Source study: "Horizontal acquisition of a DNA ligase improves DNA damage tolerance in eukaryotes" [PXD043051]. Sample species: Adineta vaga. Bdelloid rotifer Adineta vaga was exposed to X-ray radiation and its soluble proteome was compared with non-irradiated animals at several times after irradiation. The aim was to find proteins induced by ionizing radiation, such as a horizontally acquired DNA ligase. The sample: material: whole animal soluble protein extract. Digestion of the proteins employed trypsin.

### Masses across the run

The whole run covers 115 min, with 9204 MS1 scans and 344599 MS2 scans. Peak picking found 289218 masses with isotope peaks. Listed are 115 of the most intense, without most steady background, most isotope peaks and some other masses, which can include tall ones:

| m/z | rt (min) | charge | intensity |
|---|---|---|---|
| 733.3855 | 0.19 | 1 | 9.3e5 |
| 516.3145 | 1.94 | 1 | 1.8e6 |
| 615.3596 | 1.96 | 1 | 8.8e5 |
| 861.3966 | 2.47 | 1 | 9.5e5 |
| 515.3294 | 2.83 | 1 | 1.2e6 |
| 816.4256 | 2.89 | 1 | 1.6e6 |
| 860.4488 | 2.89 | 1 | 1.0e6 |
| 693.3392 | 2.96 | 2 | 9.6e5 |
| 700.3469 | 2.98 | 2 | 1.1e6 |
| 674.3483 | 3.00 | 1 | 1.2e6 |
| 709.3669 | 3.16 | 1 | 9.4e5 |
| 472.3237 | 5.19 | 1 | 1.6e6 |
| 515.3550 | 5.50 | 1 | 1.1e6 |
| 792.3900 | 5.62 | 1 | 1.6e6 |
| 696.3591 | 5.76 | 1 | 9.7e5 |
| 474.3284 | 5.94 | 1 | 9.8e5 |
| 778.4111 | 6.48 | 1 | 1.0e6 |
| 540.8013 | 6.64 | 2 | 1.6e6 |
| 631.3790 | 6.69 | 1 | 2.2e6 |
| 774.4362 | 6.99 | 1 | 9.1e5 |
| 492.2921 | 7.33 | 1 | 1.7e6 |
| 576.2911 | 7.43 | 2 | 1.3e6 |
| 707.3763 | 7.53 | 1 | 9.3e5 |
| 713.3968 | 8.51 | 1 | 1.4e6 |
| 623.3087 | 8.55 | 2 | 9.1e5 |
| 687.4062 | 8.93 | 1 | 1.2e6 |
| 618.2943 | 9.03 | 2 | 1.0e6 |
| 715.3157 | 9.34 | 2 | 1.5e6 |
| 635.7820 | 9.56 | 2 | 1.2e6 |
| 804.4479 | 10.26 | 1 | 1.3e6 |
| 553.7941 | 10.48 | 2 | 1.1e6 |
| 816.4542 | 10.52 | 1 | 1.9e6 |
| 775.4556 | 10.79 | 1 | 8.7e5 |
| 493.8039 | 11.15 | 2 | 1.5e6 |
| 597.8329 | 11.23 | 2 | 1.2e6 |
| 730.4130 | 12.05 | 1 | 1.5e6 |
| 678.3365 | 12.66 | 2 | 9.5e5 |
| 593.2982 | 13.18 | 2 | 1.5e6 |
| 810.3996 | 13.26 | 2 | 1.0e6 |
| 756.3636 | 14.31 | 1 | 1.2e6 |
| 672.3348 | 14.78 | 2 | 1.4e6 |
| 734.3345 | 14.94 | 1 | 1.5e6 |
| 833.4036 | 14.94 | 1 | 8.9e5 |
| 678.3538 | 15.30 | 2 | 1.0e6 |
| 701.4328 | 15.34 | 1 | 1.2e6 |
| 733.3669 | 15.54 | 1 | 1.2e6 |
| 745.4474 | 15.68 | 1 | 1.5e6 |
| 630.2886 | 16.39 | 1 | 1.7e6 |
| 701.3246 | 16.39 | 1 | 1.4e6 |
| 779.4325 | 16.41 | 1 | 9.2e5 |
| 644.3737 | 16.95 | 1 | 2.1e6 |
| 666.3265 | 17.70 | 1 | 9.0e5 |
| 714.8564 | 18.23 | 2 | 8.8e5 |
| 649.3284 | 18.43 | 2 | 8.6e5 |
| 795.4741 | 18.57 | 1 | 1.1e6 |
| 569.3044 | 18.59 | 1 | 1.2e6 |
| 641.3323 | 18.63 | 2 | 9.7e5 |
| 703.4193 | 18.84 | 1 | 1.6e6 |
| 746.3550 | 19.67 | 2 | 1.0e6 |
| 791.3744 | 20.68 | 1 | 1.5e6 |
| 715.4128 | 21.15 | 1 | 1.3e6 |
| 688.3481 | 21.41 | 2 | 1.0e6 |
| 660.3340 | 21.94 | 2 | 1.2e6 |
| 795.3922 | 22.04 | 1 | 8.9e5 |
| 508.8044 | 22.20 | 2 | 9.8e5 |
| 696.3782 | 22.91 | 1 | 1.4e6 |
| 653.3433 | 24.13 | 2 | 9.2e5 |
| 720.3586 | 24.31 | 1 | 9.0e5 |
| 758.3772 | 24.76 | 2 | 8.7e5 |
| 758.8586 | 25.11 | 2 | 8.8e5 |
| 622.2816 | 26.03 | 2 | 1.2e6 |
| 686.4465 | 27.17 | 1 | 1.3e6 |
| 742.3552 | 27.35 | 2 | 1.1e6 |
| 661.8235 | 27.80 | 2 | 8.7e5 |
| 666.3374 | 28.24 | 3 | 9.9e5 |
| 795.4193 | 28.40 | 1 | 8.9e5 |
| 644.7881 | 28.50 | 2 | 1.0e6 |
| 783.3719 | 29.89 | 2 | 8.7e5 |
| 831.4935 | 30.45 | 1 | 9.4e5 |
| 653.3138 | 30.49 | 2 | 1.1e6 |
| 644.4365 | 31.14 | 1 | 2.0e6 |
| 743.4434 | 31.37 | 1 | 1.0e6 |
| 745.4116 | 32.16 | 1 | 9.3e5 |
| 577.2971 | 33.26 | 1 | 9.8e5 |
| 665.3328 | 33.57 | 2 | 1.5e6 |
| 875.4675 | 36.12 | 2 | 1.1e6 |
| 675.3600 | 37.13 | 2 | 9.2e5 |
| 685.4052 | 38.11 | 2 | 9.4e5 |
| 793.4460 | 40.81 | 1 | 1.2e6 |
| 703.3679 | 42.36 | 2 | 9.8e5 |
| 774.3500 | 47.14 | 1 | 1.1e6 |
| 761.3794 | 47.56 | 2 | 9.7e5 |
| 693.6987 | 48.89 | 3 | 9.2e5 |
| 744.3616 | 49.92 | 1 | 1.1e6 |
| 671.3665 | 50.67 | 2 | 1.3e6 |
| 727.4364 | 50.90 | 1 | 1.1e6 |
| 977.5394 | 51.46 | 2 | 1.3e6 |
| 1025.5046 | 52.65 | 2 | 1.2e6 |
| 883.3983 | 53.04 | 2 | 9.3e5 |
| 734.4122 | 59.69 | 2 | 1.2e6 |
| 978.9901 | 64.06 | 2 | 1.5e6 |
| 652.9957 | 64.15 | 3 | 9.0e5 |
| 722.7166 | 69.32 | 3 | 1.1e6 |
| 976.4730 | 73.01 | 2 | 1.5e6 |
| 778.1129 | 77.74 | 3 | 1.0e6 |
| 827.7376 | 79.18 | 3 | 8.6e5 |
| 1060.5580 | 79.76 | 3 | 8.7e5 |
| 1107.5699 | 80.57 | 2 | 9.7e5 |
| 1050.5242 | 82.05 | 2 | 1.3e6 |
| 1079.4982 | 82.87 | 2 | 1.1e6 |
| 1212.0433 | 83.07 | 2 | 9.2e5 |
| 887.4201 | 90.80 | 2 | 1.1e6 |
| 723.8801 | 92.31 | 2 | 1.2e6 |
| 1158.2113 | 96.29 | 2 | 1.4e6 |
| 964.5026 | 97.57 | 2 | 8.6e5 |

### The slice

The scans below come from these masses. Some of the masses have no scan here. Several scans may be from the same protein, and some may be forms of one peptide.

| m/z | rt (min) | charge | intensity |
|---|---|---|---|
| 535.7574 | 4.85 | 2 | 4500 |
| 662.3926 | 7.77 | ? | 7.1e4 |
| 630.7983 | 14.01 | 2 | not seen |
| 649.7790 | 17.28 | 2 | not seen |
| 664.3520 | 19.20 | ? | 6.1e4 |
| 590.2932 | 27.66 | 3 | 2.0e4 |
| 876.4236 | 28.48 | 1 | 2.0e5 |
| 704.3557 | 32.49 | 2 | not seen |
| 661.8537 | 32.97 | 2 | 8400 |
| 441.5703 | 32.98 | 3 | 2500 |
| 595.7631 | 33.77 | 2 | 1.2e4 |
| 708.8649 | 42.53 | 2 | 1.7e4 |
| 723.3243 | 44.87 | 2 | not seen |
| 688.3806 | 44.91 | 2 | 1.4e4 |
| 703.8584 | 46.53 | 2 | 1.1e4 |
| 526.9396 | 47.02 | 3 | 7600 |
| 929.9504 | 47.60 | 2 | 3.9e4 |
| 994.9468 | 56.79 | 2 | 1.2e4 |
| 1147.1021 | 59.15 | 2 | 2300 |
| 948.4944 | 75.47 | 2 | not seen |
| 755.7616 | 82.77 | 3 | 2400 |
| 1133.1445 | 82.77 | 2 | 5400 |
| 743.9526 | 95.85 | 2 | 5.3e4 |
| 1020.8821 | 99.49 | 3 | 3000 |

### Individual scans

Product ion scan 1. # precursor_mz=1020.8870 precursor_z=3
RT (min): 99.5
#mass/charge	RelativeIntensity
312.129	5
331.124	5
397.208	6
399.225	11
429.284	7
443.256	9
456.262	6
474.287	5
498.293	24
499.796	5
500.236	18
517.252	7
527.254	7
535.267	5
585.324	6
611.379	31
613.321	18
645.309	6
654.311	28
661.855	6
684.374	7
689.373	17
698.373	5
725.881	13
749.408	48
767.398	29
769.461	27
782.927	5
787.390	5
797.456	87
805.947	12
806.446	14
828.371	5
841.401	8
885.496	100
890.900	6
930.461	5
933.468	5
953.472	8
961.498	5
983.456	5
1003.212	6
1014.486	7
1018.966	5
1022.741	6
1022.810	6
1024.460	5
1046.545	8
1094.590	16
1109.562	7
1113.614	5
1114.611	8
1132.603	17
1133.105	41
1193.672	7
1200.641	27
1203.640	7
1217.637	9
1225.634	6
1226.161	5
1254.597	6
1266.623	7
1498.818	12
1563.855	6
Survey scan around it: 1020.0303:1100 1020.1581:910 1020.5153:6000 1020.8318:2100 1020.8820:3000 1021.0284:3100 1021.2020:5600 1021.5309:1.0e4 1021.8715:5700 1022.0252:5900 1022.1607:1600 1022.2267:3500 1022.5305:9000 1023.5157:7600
Annotated peaks: y3 +WIR at 474.287, y5 +SQ at 689.373, y7 +PV at 885.496, y7 2+ at 443.256, y8 2+ +I at 499.796, y9 +D at 1113.614, b4 at 399.225, b5 +V at 498.293, b6 +L at 611.379, b7 +W at 797.456, b10 +PEA at 1094.590, b11 +V at 1193.672, b14 +EQL at 1563.855, y4-NH3 at 585.324, a7 at 769.461, PEAV internal at 397.208, PEAVEQ internal at 654.311, y9 isotope at 1114.611
Rank 1: VEVAVLWPEAVEQLPAITDIPVSQWIR as its M+2 isotope
P(correct): 0.80
Also possible: VEVAVLWPEAVEQ[Deamidated]LPAITDIPVSQWIR as its M+1 isotope [0.10]
The 1 Da shift has two readings: isotope or deamidation.
Source protein: a variant or close relative of LIM zinc-binding domain-containing protein (EDS130_LOCUS11591, A0A814C0G5, Adineta ricciae)

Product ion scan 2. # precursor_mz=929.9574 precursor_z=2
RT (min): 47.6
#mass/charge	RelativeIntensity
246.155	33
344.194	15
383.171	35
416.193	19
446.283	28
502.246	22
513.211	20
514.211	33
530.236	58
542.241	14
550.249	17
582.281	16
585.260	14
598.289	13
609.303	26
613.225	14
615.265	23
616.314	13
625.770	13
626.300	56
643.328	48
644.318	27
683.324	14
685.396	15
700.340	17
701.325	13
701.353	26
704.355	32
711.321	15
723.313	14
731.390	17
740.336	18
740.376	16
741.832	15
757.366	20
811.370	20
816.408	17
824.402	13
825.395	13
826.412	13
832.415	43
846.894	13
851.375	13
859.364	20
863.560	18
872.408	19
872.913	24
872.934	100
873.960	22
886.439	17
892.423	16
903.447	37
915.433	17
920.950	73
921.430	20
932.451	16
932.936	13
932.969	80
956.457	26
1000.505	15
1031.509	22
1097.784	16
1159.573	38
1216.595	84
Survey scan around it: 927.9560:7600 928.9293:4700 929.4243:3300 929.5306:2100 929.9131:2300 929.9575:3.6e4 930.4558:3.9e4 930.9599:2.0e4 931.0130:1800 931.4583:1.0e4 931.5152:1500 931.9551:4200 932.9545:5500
Annotated peaks: y2 +AR at 246.155, y6 at 704.355, y7 +Q at 832.415, y8 +A at 903.447, y9 +Q at 1031.509, y11 +GA at 1159.573, y12 +G at 1216.595, y17 2+ at 824.402, y18 2+ +P at 872.934, b5 at 383.171, b6 +F at 530.236, b7 +L at 643.328, b8 +G at 700.340, b9 +G at 757.366, b11 +AQ at 956.457, y8-NH3 at 886.439, b6-NH3 at 513.211, b7-NH3 at 626.300, b8-NH3 at 683.324, b9-NH3 at 740.336, b10-NH3 at 811.370, p-H2O 2+ at 920.950, p-NH3 2+ at 921.430, PGGGF internal at 416.193
Rank 1: NPGGGFLGGAQAQEESIAR
P(correct): 0.99
Source protein: Microbial-type PARG catalytic domain-containing protein (EDS130_LOCUS29893, A0A815CS73, Adineta ricciae)

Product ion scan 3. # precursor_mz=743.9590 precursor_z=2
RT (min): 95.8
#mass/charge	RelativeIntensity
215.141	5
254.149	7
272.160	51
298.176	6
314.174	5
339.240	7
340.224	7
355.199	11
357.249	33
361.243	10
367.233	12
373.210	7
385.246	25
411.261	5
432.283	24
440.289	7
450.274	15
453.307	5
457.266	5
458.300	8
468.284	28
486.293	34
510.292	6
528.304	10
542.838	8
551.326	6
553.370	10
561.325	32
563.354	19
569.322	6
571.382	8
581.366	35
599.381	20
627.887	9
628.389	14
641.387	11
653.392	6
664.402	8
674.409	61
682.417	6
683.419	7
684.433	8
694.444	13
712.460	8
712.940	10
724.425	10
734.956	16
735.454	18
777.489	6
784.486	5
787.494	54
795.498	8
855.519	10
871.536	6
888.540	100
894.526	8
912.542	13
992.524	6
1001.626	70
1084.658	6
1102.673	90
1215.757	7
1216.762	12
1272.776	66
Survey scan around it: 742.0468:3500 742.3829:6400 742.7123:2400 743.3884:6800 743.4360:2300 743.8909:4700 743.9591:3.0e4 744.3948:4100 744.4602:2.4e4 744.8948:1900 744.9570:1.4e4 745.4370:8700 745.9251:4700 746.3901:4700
Annotated peaks: y3 +LTK at 361.243, y4 +A at 432.283, y5 +E at 561.325, y6 +L at 674.409, y7 +L at 787.494, y8 +T at 888.540, y9 +L at 1001.626, y10 +T at 1102.673, y11 +L at 1215.757, y12 +G at 1272.776, b2 +TI at 215.141, b3 +G at 272.160, b4 +L at 385.246, b5 +T at 486.293, b6 +L at 599.381, y10-H2O at 1084.658, y10-H2O 2+ at 542.838, y12-H2O 2+ at 627.887, y13-H2O 2+ at 684.433, b3-H2O at 254.149, b4-H2O at 367.233, b5-H2O at 468.284, b6-H2O at 581.366, b7-H2O at 682.417, b8-H2O at 795.498, a4 at 357.249, a5 at 458.300, a6 at 571.382, p-H2O 2+ at 734.956, LEA internal at 314.174, TLLE internal at 457.266, y12-H2O 2+ isotope at 628.389, p-H2O 2+ isotope at 735.454
Rank 1: TIGLTLTLLEALTK
P(correct): 0.99
Source protein: TOM1-like protein 2 (EDS130_LOCUS23257, A0A814TK50, Adineta ricciae)

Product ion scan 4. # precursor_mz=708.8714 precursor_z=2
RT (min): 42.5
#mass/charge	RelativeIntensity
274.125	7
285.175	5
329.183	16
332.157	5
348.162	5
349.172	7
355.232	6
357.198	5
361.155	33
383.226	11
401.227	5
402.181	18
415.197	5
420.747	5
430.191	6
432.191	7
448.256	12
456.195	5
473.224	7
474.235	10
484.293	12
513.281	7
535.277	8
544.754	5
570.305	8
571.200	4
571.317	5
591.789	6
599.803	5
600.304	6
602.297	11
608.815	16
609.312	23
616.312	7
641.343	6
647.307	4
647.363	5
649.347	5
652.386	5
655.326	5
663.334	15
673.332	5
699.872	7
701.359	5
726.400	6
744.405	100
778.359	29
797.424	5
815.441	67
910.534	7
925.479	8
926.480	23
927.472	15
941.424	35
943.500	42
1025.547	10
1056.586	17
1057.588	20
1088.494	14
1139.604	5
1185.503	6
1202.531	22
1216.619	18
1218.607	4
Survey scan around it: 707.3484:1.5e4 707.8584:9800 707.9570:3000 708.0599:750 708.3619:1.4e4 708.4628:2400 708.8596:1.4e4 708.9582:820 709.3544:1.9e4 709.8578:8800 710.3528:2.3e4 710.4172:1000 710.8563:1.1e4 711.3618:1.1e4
Annotated peaks: y4 at 484.293, y6 +PY at 744.405, y7 +A at 815.441, y8 +Q at 943.500, y9 +L at 1056.586, y10 +C[Carbamidomethyl] at 1216.619, y10 2+ at 608.815, b3 +SLC[Carbamidomethyl] at 361.155, b4 +L at 474.235, b5 +Q at 602.297, b6 +A at 673.332, y6-H2O at 726.400, y7-H2O at 797.424, y8-H2O at 925.479, y8-NH3 at 926.480, y10-H2O 2+ at 599.803, y10-NH3 2+ at 600.304, b6-H2O at 655.326, p-H2O 2+ at 699.872, LC[Carbamidomethyl] internal at 274.125, C[Carbamidomethyl]LQ internal at 402.181, y10 2+ isotope at 609.312, y9 isotope at 1057.588
Rank 1: SLC[Carbamidomethyl]LQAPYSLHK
P(correct): 0.99
Source protein: LIM zinc-binding domain-containing protein (EDS130_LOCUS11591, A0A814C0G5, Adineta ricciae)

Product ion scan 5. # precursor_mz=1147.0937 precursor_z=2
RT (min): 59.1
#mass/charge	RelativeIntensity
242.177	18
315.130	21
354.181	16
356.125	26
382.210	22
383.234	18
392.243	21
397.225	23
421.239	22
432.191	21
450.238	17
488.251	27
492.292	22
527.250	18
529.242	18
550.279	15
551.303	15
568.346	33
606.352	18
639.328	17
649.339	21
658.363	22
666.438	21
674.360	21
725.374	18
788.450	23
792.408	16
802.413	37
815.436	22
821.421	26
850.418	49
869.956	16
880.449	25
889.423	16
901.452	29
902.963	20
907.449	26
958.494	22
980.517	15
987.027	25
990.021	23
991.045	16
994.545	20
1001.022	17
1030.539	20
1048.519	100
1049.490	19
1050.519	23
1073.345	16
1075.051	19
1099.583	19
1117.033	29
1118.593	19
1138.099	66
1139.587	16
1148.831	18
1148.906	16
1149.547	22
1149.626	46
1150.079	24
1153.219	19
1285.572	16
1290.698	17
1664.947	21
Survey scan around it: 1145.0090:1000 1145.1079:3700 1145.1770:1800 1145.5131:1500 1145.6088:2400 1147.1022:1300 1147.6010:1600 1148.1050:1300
Annotated peaks: y4 at 492.292, y7 +PTC[Carbamidomethyl] at 850.418, y9 +PT at 1048.519, y18 2+ at 990.021, y21 2+ +ASV at 1118.593, b10 at 907.449, b5-H2O at 354.181, b9-H2O at 802.413, b12-H2O at 1099.583, p-H2O 2+ at 1138.099
Rank 1: GASVGLATYSPLKPTPTC[Carbamidomethyl]TLMK
P(correct): 0.90
Source protein: LIM zinc-binding domain-containing protein (EDS130_LOCUS11591, A0A814C0G5, Adineta ricciae)

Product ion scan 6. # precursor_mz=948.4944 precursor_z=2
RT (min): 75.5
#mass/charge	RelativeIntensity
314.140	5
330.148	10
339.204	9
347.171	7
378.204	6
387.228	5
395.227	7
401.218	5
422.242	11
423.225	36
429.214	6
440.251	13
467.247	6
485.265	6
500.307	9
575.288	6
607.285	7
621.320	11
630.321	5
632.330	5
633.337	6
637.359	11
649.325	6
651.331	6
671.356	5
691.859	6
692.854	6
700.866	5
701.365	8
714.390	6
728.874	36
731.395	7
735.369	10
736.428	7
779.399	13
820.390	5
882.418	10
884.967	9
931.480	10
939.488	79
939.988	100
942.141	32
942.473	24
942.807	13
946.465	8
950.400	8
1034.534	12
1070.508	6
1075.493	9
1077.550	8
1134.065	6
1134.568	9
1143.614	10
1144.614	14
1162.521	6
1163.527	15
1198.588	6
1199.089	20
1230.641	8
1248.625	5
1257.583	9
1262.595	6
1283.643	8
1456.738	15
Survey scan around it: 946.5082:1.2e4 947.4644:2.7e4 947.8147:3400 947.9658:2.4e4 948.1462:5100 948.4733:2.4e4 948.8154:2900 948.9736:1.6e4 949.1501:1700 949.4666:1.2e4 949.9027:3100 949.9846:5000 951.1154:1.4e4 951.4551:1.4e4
Annotated peaks: y5 at 637.359, y6 +V at 736.428, y9 +PYF at 1143.614, y10 +S at 1230.641, y12 +PQ[Deamidated] at 1456.738, y12 2+ at 728.874, y13 2+ +T at 779.399, b3 +QPL at 339.204, b4 +T at 440.251, b4-H2O at 422.242, b4-NH3 at 423.225, b6-NH3 at 649.325, b7-H2O at 735.369, p-H2O 2+ at 939.488, p-NH3 2+ at 939.988, y9 isotope at 1144.614
Rank 1: QPLTPQ[Deamidated]SPYFVVEVYK
P(correct): 0.90
Source protein: LIM zinc-binding domain-containing protein (EDS130_LOCUS11591, A0A814C0G5, Adineta ricciae)

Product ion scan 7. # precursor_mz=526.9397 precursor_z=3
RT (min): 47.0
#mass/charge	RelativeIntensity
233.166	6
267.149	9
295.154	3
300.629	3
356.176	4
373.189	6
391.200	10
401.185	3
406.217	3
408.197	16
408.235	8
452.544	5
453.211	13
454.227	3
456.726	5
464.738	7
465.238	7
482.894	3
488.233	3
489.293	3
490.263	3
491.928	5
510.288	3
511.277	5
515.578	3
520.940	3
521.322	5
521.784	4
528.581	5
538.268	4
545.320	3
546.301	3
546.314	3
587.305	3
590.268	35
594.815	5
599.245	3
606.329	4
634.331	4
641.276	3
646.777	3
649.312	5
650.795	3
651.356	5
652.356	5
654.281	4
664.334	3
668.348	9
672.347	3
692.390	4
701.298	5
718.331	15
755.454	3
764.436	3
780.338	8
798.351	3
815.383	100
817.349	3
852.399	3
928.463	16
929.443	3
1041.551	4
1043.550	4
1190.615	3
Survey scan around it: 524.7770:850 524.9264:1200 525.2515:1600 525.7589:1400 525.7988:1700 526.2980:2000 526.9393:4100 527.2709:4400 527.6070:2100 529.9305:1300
Annotated peaks: y3 +YDR at 453.211, y4 +H at 590.268, y5 +Q at 718.331, y6 +P at 815.383, y6 2+ at 408.197, y7 +L at 928.463, y7 2+ at 464.738, y8 +I at 1041.551, y9 2+ +F at 594.815, y10 2+ +F at 668.348, b3 +DKF at 391.200, b4 +F at 538.268, b5 +I at 651.356, b6 +L at 764.436, y5-NH3 at 701.298, y6-NH3 at 798.351, b3-H2O at 373.189, b5-NH3 at 634.331, p-H2O 3+ at 520.940, PQHYD internal at 641.276, y7 2+ isotope at 465.238
Rank 1: DKFFILPQHYDR
P(correct): 0.99
Source protein: LIM zinc-binding domain-containing protein (EDS130_LOCUS11591, A0A814C0G5, Adineta ricciae)

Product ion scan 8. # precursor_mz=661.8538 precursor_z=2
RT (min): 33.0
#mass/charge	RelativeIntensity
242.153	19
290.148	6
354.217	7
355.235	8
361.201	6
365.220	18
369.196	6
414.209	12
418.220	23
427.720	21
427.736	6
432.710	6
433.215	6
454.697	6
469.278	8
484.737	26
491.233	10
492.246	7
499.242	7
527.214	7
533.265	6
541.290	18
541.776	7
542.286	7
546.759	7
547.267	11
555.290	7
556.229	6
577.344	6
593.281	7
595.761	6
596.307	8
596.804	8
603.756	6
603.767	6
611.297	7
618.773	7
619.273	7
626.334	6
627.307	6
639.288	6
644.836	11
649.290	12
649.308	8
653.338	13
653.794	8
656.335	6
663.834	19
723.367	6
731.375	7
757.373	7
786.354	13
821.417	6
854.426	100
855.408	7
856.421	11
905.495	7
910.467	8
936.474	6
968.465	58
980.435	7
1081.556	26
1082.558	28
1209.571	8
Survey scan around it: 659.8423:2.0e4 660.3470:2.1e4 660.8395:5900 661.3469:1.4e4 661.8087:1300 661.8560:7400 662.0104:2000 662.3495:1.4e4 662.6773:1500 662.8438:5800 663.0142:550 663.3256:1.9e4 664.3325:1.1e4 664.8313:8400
Annotated peaks: y2 +WR at 361.201, y3 +G at 418.220, y4 +H at 555.290, y5 +T at 656.335, y6 +T at 757.373, y7 +P at 854.426, y7 2+ at 427.720, y8 +N at 968.465, y8 2+ at 484.737, y9 +I at 1081.556, y9 2+ at 541.290, b2 +LQ at 242.153, b3 +I at 355.235, b4 +N at 469.278, b8 at 905.495, y5-NH3 at 639.288, y10-H2O 2+ at 596.307, y10-NH3 2+ at 596.804, p-NH3 2+ at 653.338, y9 isotope at 1082.558
Rank 1: LQINPTTHGWR
P(correct): 0.99
Source protein: TOM1-like protein 2 (EDS130_LOCUS23257, A0A814TK50, Adineta ricciae)

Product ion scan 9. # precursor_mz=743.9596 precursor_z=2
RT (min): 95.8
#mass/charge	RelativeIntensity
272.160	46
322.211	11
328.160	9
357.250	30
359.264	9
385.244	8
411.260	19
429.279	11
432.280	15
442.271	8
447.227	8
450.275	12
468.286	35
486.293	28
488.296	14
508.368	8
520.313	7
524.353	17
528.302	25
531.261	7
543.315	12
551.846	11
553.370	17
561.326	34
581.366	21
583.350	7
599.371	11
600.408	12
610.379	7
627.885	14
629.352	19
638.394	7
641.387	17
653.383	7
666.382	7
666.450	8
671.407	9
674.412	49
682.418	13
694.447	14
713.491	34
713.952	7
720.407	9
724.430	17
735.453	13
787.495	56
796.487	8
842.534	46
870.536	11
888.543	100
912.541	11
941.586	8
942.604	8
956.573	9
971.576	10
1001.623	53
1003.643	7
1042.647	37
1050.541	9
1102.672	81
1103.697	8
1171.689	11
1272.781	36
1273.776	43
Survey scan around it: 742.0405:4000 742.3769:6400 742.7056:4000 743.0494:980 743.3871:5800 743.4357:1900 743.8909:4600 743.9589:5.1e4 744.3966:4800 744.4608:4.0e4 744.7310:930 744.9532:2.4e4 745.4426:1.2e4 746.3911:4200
Same precursor as scan 3 and at about the same time. The peaks in common include that scan's y4, y5, y6, y7, y8, y9, y10 and y12.
Annotated peaks: y4 at 432.280, y5 +E at 561.326, y6 +L at 674.412, y7 +L at 787.495, y8 +T at 888.543, y9 +L at 1001.623, y10 +T at 1102.672, y10 2+ at 551.846, y12 +GL at 1272.781, b3 +TIG at 272.160, b4 +L at 385.244, b5 +T at 486.293, b6 +L at 599.371, y5-H2O at 543.315, y8-H2O at 870.536, y12-H2O 2+ at 627.885, b5-H2O at 468.286, b6-H2O at 581.366, b7-H2O at 682.418, a4 at 357.250, p-NH3 2+ at 735.453, y12 isotope at 1273.776
Rank 1: TIGLTLTLLEALTK
P(correct): 0.99
Source protein: TOM1-like protein 2 (EDS130_LOCUS23257, A0A814TK50, Adineta ricciae)

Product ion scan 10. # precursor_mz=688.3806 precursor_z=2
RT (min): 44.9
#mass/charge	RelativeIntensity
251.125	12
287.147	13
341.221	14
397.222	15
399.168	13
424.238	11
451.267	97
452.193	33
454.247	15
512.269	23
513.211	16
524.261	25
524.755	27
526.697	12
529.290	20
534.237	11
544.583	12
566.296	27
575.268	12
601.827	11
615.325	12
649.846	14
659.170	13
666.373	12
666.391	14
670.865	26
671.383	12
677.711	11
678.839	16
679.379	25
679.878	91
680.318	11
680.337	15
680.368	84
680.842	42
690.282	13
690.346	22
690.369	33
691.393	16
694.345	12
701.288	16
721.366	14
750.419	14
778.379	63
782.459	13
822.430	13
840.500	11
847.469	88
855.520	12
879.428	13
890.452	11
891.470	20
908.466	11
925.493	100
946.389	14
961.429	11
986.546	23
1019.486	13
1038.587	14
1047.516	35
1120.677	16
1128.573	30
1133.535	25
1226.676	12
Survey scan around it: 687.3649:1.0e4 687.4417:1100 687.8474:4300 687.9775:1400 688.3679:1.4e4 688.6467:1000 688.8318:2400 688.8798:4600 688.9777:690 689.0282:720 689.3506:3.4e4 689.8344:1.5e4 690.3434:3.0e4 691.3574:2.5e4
Annotated peaks: y3 +IYR at 451.267, y4 +D at 566.296, y5 +I at 679.379, y6 +A at 750.419, y7 +P at 847.469, y7 2+ at 424.238, b4 at 529.290, b8 at 925.493, b9 +I at 1038.587, y8-NH3 at 986.546, b4-NH3 at 512.269, b7-NH3 2+ at 397.222, b8-NH3 at 908.466, b8-H2O 2+ at 454.247
Rank 1: QMLRPAIDIYR
P(correct): 0.95
Source protein: LIM zinc-binding domain-containing protein (EDS130_LOCUS11591, A0A814C0G5, Adineta ricciae)

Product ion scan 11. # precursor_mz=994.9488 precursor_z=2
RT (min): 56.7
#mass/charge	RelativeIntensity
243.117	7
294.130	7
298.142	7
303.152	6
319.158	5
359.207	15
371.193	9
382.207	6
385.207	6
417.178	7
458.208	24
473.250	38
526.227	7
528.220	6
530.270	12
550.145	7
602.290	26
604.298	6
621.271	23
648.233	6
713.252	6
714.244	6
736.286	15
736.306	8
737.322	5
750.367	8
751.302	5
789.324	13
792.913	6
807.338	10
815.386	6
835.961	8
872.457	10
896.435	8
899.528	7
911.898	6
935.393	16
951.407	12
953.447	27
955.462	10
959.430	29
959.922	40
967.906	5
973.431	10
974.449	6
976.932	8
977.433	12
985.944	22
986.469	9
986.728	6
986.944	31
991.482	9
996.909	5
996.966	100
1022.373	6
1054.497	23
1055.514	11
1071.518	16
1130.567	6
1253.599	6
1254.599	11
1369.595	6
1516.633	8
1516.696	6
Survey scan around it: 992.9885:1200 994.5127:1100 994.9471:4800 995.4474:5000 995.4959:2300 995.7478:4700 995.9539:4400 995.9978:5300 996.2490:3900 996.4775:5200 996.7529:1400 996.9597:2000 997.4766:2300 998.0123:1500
Annotated peaks: y3 +PSR at 359.207, y4 +N at 473.250, y5 +E at 602.290, y7 +FF at 896.435, y8 +G at 953.447, y9 +T at 1054.497, y11 +AQ at 1253.599, y17 2+ at 959.430, b5 at 458.208, b6 +Y at 621.271, b7 +D at 736.306, b8 +A at 807.338, b9 +Q at 935.393, b14 at 1516.633, b8-H2O at 789.324, b13-H2O at 1369.595, p-H2O 2+ at 985.944
Rank 1: APMGTYDAQTGFFENPSR
P(correct): 0.99
Source protein: LIM zinc-binding domain-containing protein (EDS130_LOCUS11591, A0A814C0G5, Adineta ricciae)

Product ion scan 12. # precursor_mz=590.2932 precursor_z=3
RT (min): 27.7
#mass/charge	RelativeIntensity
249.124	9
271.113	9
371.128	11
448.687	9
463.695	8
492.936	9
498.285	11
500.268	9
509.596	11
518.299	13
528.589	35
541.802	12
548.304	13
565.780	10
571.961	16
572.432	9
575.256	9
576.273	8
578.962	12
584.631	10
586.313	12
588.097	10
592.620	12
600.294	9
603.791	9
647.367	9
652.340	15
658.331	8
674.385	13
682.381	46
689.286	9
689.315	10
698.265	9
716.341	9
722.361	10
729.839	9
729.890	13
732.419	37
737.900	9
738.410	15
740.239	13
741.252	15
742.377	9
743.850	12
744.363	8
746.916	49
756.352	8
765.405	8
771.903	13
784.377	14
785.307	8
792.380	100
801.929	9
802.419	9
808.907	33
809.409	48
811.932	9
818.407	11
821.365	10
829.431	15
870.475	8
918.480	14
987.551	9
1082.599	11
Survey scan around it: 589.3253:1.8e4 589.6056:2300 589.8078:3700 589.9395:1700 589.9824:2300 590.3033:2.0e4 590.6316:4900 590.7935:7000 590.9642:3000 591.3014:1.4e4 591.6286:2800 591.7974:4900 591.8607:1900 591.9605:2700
Annotated peaks: -
Rank 1: no confident match

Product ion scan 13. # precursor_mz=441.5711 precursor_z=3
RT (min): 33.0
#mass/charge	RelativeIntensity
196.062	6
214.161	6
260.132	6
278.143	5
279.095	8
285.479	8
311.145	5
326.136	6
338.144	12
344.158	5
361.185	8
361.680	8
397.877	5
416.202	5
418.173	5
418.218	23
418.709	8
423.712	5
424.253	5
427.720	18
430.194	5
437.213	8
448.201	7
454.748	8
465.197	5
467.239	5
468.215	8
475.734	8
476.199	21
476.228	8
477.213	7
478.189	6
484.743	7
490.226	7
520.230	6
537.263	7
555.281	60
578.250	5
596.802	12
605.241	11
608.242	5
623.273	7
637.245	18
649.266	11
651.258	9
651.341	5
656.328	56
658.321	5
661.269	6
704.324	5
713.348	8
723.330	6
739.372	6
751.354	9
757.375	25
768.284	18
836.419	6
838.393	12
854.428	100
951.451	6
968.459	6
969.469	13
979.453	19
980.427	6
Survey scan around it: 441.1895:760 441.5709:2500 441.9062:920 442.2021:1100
The same neutral mass as scan 8, at another charge and at about the same time. The peaks in common include scan 8's y3, y4, y5, y6, y7, y7 2+, y8 and y8 2+.
Annotated peaks: y3 +GWR at 418.218, y4 +H at 555.281, y4 2+ at 278.143, y5 +T at 656.328, y6 +T at 757.375, y7 +P at 854.428, y7 2+ at 427.720, y8 +N at 968.459, y8 2+ at 484.743, y6-H2O at 739.372, y7-H2O at 836.419, y7-H2O 2+ at 418.709, y8-NH3 at 951.451, y8-H2O 2+ at 475.734, y8-NH3 2+ at 476.228, y10-NH3 2+ at 596.802, PTTH internal at 437.213
Rank 1: LQINPTTHGWR
P(correct): 0.99
Source protein: TOM1-like protein 2 (EDS130_LOCUS23257, A0A814TK50, Adineta ricciae)

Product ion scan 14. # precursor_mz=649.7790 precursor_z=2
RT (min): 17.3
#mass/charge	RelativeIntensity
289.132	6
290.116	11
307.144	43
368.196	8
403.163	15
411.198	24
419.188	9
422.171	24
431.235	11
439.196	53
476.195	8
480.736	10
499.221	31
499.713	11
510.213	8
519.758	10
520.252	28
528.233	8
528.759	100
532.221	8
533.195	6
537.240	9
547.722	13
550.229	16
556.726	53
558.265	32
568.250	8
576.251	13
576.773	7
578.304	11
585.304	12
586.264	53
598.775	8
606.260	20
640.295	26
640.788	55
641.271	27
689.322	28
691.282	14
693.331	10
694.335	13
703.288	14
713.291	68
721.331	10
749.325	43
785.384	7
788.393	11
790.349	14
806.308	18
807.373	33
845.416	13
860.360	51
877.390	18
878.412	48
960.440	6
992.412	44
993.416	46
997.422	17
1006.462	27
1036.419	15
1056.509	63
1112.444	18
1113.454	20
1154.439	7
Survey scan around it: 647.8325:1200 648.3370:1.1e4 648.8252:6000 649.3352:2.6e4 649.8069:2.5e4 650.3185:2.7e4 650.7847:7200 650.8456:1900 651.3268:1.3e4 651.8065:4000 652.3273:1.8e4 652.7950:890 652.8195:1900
Annotated peaks: -
Rank 1: no reliable match

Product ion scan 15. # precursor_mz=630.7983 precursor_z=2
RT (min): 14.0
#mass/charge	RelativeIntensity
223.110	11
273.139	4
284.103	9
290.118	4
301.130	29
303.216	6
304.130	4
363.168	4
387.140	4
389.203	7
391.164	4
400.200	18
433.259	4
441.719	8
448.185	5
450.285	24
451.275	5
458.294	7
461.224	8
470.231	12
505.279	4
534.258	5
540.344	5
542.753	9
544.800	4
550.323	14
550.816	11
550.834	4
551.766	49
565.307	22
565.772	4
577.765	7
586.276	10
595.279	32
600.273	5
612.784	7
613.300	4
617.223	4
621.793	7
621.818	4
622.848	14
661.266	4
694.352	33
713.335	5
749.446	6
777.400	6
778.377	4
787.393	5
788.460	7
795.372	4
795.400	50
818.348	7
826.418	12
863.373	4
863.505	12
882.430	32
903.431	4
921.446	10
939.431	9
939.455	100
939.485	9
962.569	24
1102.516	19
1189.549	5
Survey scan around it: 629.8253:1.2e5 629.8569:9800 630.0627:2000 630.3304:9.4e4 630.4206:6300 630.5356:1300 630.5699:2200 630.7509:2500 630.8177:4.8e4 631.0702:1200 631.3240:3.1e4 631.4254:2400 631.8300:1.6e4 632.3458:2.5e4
Annotated peaks: y2 +KR at 303.216, y3 +F at 450.285, y6 +SEE at 795.400, y7 +S at 882.430, y7 2+ at 441.719, y8 +G at 939.455, y8 2+ at 470.231, y9 +Y at 1102.516, y9 2+ at 551.766, y10 +S at 1189.549, y10 2+ at 595.279, y3-NH3 at 433.259, y6-H2O at 777.400, y6-NH3 at 778.377, y6-H2O 2+ at 389.203, y8-H2O at 921.446, y8-H2O 2+ at 461.224, y9-H2O 2+ at 542.753, y10-H2O 2+ at 586.276, b3-H2O at 304.130, b5-H2O at 448.185, p-H2O 2+ at 621.793, EEFK internal at 534.258
Rank 1: ASYGSSEEFKR
P(correct): 0.99
Source protein: Glycosyl hydrolase family 13 catalytic domain-containing protein (XAT740_LOCUS32820, A0A815JCY4, Adineta ricciae)

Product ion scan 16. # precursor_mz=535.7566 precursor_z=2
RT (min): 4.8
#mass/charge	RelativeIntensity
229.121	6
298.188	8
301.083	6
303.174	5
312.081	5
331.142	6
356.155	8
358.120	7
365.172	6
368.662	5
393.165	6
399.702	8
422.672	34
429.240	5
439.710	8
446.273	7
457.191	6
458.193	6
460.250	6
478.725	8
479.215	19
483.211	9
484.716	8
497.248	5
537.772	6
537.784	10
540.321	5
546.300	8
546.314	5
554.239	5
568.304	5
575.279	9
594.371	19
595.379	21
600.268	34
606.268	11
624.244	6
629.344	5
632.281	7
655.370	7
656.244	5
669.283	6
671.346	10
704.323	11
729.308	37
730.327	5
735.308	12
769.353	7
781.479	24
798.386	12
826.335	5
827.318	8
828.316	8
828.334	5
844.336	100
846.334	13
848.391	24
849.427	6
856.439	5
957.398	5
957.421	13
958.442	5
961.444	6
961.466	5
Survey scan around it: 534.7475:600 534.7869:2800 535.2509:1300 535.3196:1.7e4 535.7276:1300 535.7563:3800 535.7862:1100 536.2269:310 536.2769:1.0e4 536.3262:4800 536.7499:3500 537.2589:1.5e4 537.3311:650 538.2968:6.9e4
Annotated peaks: y2 +QR at 303.174, y4 +C[Carbamidomethyl]H at 600.268, y5 +E at 729.308, y6 +D at 844.336, y6 2+ at 422.672, y7 +I at 957.421, y7 2+ at 479.215, y5-H2O 2+ at 356.155, y6-NH3 at 827.318, y6-NH3 isotope at 828.316
Rank 1: LIDEC[Carbamidomethyl]HQR
P(correct): 0.90
Source protein: Glycosyl hydrolase family 13 catalytic domain-containing protein (XAT740_LOCUS32820, A0A815JCY4, Adineta ricciae)

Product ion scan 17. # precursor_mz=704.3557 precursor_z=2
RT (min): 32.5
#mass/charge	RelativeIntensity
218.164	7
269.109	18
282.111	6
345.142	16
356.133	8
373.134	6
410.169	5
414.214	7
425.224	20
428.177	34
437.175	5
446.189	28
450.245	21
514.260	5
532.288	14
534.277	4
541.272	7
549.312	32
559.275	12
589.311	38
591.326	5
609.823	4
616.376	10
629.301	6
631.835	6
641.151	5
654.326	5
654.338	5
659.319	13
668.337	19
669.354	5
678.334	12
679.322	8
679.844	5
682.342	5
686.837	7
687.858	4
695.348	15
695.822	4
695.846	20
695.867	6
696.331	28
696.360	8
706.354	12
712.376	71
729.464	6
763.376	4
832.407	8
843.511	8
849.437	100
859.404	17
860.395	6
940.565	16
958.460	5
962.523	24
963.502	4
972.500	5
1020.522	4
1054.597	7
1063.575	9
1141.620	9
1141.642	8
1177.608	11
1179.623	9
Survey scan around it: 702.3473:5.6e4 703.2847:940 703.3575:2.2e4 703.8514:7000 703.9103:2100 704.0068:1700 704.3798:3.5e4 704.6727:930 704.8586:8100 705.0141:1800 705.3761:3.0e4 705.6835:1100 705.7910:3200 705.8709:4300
Annotated peaks: y3 +QFR at 450.245, y4 +V at 549.312, y5 +Y at 712.376, y6 +H at 849.437, y6 2+ at 425.224, y7 +I at 962.523, y8 +T at 1063.575, y8 2+ at 532.288, y9 +N at 1177.608, y9 2+ at 589.311, b3 +TEN at 345.142, b4 +T at 446.189, b5 +I at 559.275, b6 +H at 696.331, b7 +Y at 859.404, b8 +V at 958.460, y6-NH3 at 832.407, b4-H2O at 428.177, b5-H2O at 541.272, b6-H2O at 678.334, a6 at 668.337, p-H2O 2+ at 695.348, p-NH3 2+ at 695.846, IHY internal at 414.214
Rank 1: TENTIHYVQFR
P(correct): 0.99
Source protein: a variant or close relative of LIM zinc-binding domain-containing protein (EDS130_LOCUS11591, A0A814C0G5, Adineta ricciae)

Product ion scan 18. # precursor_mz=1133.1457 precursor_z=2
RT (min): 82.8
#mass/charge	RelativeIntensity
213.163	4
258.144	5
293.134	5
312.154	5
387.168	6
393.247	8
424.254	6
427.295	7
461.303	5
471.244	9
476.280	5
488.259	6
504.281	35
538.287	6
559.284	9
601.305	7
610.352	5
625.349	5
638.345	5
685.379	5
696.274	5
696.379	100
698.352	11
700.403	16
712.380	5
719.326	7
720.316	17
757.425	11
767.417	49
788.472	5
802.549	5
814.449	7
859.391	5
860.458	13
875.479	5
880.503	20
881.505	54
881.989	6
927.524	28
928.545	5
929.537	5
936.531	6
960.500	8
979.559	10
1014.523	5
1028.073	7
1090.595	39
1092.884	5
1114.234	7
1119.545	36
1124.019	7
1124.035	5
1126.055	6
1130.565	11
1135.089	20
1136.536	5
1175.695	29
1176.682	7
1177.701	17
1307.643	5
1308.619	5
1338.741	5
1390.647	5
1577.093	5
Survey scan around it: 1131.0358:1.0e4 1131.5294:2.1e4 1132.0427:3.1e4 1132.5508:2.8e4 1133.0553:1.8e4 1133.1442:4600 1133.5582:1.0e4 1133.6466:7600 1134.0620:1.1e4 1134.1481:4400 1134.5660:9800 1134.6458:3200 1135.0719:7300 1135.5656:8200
Annotated peaks: y6 at 696.379, y7 +A at 767.417, y8 +I at 880.503, y9 +V at 979.559, y11 +PV at 1175.695, y12 +Y at 1338.741, y17 2+ at 881.505, b2 +VL at 213.163, b4 +YQ at 504.281, b6 +PV at 700.403, b7 +G at 757.425, b8 +G at 814.449, b9 +L at 927.524, b10 +Y at 1090.595, PVGGL internal at 424.254
Rank 1: VLYQPVGGLYPVVIAPPNVNR
P(correct): 0.99
Source protein: LIM zinc-binding domain-containing protein (EDS130_LOCUS11591, A0A814C0G5, Adineta ricciae)

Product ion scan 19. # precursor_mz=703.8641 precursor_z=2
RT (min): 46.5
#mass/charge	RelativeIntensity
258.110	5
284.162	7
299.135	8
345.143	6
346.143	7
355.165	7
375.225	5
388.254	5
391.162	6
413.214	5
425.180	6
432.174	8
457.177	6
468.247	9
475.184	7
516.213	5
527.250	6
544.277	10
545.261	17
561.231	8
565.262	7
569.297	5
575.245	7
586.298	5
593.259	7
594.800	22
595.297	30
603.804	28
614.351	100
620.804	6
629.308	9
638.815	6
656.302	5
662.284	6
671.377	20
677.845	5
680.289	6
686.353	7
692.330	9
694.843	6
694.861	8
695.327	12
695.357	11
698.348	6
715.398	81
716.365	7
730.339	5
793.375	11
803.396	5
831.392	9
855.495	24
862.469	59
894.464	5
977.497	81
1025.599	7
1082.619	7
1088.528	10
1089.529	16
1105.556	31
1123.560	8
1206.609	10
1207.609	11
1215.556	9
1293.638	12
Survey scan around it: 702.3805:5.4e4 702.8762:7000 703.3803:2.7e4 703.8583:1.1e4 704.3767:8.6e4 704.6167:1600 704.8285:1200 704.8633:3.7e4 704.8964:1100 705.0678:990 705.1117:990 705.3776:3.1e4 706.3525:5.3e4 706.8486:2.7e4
Annotated peaks: y3 +QIK at 388.254, y5 +PE at 614.351, y6 +T at 715.398, y7 +F at 862.469, y8 +D at 977.497, y9 +Q at 1105.556, y10 +T at 1206.609, y10 2+ at 603.804, y11 +S at 1293.638, b5 at 545.261, b6 +F at 692.330, b7 +T at 793.375, y9-NH3 at 1088.528, y9-H2O 2+ at 544.277, y10-H2O 2+ at 594.800, y10-NH3 2+ at 595.297, y11-NH3 2+ at 638.815, b3-H2O at 284.162, b5-H2O at 527.250, p-H2O 2+ at 694.861, p-NH3 2+ at 695.357, EQ internal at 258.110, TQD internal at 345.143, PEQ internal at 355.165, QDF internal at 391.162, STQD internal at 432.174, PEQI internal at 468.247, y10 isotope at 1207.609
Rank 1: ISTQDFTPEQIK
P(correct): 0.99
Source protein: LIM zinc-binding domain-containing protein (EDS130_LOCUS11591, A0A814C0G5, Adineta ricciae)

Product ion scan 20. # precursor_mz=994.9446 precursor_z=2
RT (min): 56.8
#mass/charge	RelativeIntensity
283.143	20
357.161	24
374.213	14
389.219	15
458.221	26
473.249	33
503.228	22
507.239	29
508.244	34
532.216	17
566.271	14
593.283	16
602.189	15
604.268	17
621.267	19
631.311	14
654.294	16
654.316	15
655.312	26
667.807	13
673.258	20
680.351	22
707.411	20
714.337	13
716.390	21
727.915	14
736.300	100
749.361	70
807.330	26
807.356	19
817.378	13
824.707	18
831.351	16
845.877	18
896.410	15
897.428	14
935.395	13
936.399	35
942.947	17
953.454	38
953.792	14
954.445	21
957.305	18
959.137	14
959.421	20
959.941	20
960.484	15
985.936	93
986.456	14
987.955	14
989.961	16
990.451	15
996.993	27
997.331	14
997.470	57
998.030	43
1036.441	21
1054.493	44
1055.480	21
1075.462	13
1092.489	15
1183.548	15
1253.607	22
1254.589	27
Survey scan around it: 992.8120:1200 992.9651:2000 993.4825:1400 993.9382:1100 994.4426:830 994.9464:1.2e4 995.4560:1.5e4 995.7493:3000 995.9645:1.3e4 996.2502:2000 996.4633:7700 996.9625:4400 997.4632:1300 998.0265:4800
The same precursor as scan 11 and at about the same time. The peaks in common include that scan's b7, b8, b9, y4, y8, y9, y11 and y17 2+.
Annotated peaks: y4 at 473.249, y6 +FE at 749.361, y7 +F at 896.410, y8 +G at 953.454, y9 +T at 1054.493, y11 +AQ at 1253.607, y17 2+ at 959.421, b4 at 357.161, b6 +TY at 621.267, b7 +D at 736.300, b8 +A at 807.330, b9 +Q at 935.395, b10 +T at 1036.441, b11-H2O at 1075.462, p-H2O 2+ at 985.936
Rank 1: APMGTYDAQTGFFENPSR
P(correct): 0.99
Source protein: LIM zinc-binding domain-containing protein (EDS130_LOCUS11591, A0A814C0G5, Adineta ricciae)

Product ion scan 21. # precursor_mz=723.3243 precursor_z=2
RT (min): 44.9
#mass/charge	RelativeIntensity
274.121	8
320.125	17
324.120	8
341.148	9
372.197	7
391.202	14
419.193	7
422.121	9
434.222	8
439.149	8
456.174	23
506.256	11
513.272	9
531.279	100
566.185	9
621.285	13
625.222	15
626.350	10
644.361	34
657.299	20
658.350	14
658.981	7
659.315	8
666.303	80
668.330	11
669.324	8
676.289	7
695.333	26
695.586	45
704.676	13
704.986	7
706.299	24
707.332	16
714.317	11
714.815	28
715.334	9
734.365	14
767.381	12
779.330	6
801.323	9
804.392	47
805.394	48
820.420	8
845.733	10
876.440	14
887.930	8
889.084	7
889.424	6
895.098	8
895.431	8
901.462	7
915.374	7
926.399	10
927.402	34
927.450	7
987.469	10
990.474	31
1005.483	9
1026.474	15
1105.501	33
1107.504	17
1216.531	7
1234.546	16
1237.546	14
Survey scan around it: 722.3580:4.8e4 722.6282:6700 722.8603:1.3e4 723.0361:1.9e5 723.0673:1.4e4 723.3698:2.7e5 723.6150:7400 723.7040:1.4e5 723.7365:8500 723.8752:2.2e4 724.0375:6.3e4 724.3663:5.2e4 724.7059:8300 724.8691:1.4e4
Annotated peaks: y4 at 434.222, y5 +P at 531.279, y6 +L at 644.361, y7 +C[Carbamidomethyl] at 804.392, y8 +W at 990.474, y9 +D at 1105.501, y10 +E at 1234.546, y11 2+ +P at 666.303, b3 +NPE at 341.148, b4 +D at 456.174, b7 +WC[Carbamidomethyl]L at 915.374, y5-H2O at 513.272, y6-H2O at 626.350, y10-H2O at 1216.531, y11-H2O 2+ at 657.299, b3-NH3 at 324.120, b4-NH3 at 439.149, b5-NH3 at 625.222, p-H2O 2+ at 714.317, p-NH3 2+ at 714.815, C[Carbamidomethyl]L internal at 274.121, PEDWC[Carbamidomethyl]L internal at 801.323, y7 isotope at 805.394
Rank 1: NPEDWC[Carbamidomethyl]LPEGTK
P(correct): 0.99
Source protein: LIM zinc-binding domain-containing protein (EDS130_LOCUS11591, A0A814C0G5, Adineta ricciae)

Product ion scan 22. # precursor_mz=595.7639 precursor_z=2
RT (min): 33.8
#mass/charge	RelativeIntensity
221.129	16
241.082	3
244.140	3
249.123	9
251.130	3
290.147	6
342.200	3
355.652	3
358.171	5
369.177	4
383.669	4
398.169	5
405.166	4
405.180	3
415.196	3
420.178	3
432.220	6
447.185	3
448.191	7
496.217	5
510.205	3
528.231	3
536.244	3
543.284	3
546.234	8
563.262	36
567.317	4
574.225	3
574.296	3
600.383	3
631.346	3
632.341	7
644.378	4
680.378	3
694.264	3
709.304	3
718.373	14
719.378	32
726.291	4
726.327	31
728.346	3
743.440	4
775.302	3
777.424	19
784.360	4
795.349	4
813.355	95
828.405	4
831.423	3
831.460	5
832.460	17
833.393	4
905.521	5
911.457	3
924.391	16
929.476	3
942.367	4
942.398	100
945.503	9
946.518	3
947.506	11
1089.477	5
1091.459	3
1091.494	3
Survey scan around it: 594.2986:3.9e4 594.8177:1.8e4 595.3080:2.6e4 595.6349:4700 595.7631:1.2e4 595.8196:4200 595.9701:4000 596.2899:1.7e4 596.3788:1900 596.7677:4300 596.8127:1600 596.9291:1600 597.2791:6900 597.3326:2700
Annotated peaks: y3 +QER at 432.220, y4 +M at 563.262, y5 +Y at 726.327, y6 +S at 813.355, y7 +E at 942.398, y8 +F at 1089.477, b2 +TF at 249.123, y3-NH3 at 415.196, y4-NH3 at 546.234, y5-NH3 at 709.304, y6-H2O at 795.349, y7-H2O at 924.391, b4-H2O at 447.185, a2 at 221.129, SYMQ internal at 510.205
Rank 1: TFESYMQER
P(correct): 0.99
Source protein: TOM1-like protein 2 (EDS130_LOCUS23257, A0A814TK50, Adineta ricciae) (or a close relative)
Likely interfering peptide: DKNLSLLDDR (2+, m/z 594.82): y2 at 290.147, b3 at 358.171, y6 at 718.373, y7 at 831.460, y8 at 945.503

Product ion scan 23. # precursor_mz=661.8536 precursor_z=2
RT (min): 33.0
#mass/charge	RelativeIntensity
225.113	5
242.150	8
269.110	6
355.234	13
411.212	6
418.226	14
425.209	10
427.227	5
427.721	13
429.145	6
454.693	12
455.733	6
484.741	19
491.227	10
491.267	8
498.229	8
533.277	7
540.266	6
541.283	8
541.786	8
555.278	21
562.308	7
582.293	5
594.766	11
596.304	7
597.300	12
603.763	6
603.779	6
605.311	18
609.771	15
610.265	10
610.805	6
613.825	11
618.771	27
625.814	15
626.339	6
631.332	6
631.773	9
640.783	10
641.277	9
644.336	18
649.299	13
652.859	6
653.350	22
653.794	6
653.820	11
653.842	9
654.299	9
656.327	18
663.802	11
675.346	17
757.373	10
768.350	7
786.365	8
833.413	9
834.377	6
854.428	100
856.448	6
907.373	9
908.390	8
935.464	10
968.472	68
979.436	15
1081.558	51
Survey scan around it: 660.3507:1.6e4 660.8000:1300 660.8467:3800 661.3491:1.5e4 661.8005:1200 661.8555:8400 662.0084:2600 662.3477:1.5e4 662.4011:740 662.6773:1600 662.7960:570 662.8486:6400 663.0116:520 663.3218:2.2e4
Same precursor as scan 8 and at about the same time. Shared peaks include that scan's y5, y6, y7, y7 2+, y8, y8 2+, y9 and y9 2+.
Annotated peaks: y3 +GWR at 418.226, y4 +H at 555.278, y5 +T at 656.327, y6 +T at 757.373, y7 +P at 854.428, y7 2+ at 427.721, y8 +N at 968.472, y8 2+ at 484.741, y9 +I at 1081.558, y9 2+ at 541.283, y10 2+ +Q at 605.311, b2 +LQ at 242.150, b3 +I at 355.234, y10-H2O 2+ at 596.304, y9 2+ isotope at 541.786
Rank 1: LQINPTTHGWR
P(correct): 0.99
Source protein: TOM1-like protein 2 (EDS130_LOCUS23257, A0A814TK50, Adineta ricciae)

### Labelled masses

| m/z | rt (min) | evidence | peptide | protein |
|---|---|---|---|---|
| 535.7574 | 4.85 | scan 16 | LIDEC[Carbamidomethyl]HQR | Glycosyl hydrolase family 13 catalytic domain-containing protein (A0A815JCY4) |
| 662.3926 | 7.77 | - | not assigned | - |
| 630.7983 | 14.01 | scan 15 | ASYGSSEEFKR | Glycosyl hydrolase family 13 catalytic domain-containing protein (A0A815JCY4) |
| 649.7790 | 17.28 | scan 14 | not assigned | - |
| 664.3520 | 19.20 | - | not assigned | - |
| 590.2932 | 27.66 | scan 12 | not assigned | - |
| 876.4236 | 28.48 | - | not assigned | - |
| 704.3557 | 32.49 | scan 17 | TENTIHYVQFR | a variant or close relative of LIM zinc-binding domain-containing protein (A0A814C0G5) |
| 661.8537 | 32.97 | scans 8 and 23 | LQINPTTHGWR | TOM1-like protein 2 (A0A814TK50) |
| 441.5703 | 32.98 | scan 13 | LQINPTTHGWR | TOM1-like protein 2 (A0A814TK50) |
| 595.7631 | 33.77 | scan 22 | TFESYMQER | TOM1-like protein 2 (A0A814TK50) (or a close relative) |
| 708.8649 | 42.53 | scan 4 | SLC[Carbamidomethyl]LQAPYSLHK | LIM zinc-binding domain-containing protein (A0A814C0G5) |
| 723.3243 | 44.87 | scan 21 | NPEDWC[Carbamidomethyl]LPEGTK | LIM zinc-binding domain-containing protein (A0A814C0G5) |
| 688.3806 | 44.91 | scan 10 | QMLRPAIDIYR | LIM zinc-binding domain-containing protein (A0A814C0G5) |
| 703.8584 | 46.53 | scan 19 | ISTQDFTPEQIK | LIM zinc-binding domain-containing protein (A0A814C0G5) |
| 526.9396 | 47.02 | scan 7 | DKFFILPQHYDR | LIM zinc-binding domain-containing protein (A0A814C0G5) |
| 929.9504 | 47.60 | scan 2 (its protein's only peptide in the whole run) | NPGGGFLGGAQAQEESIAR | Microbial-type PARG catalytic domain-containing protein (A0A815CS73) (rests on one peptide) |
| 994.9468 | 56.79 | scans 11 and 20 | APMGTYDAQTGFFENPSR | LIM zinc-binding domain-containing protein (A0A814C0G5) |
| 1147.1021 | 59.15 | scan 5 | GASVGLATYSPLKPTPTC[Carbamidomethyl]TLMK | LIM zinc-binding domain-containing protein (A0A814C0G5) |
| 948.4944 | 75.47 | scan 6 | QPLTPQ[Deamidated]SPYFVVEVYK | LIM zinc-binding domain-containing protein (A0A814C0G5) |
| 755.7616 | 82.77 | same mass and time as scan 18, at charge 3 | VLYQPVGGLYPVVIAPPNVNR | LIM zinc-binding domain-containing protein (A0A814C0G5) |
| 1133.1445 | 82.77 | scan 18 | VLYQPVGGLYPVVIAPPNVNR | LIM zinc-binding domain-containing protein (A0A814C0G5) |
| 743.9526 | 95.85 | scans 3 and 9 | TIGLTLTLLEALTK | TOM1-like protein 2 (A0A814TK50) |
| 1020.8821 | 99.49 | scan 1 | VEVAVLWPEAVEQLPAITDIPVSQWIR as its M+2 isotope (uncertain) | a variant or close relative of LIM zinc-binding domain-containing protein (A0A814C0G5) |

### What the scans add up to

- Scans 1, 4, 5, 6, 7, 10, 11, 17, 18, 19, 20 and 21: 11 peptides of LIM zinc-binding domain-containing protein (EDS130_LOCUS11591, A0A814C0G5, Adineta ricciae) or of its close relatives.
- Scans 3, 8, 9, 13, 22 and 23: 3 peptides of TOM1-like protein 2 (EDS130_LOCUS23257, A0A814TK50, Adineta ricciae). These scans cover residues 59-83 and 301-309 of its 478 residues. 1 of the peptides could also come from a close relative.
- Scans 15 and 16: 2 peptides of Glycosyl hydrolase family 13 catalytic domain-containing protein (XAT740_LOCUS32820, A0A815JCY4, Adineta ricciae). These scans cover residues 170-188 of its 537 residues.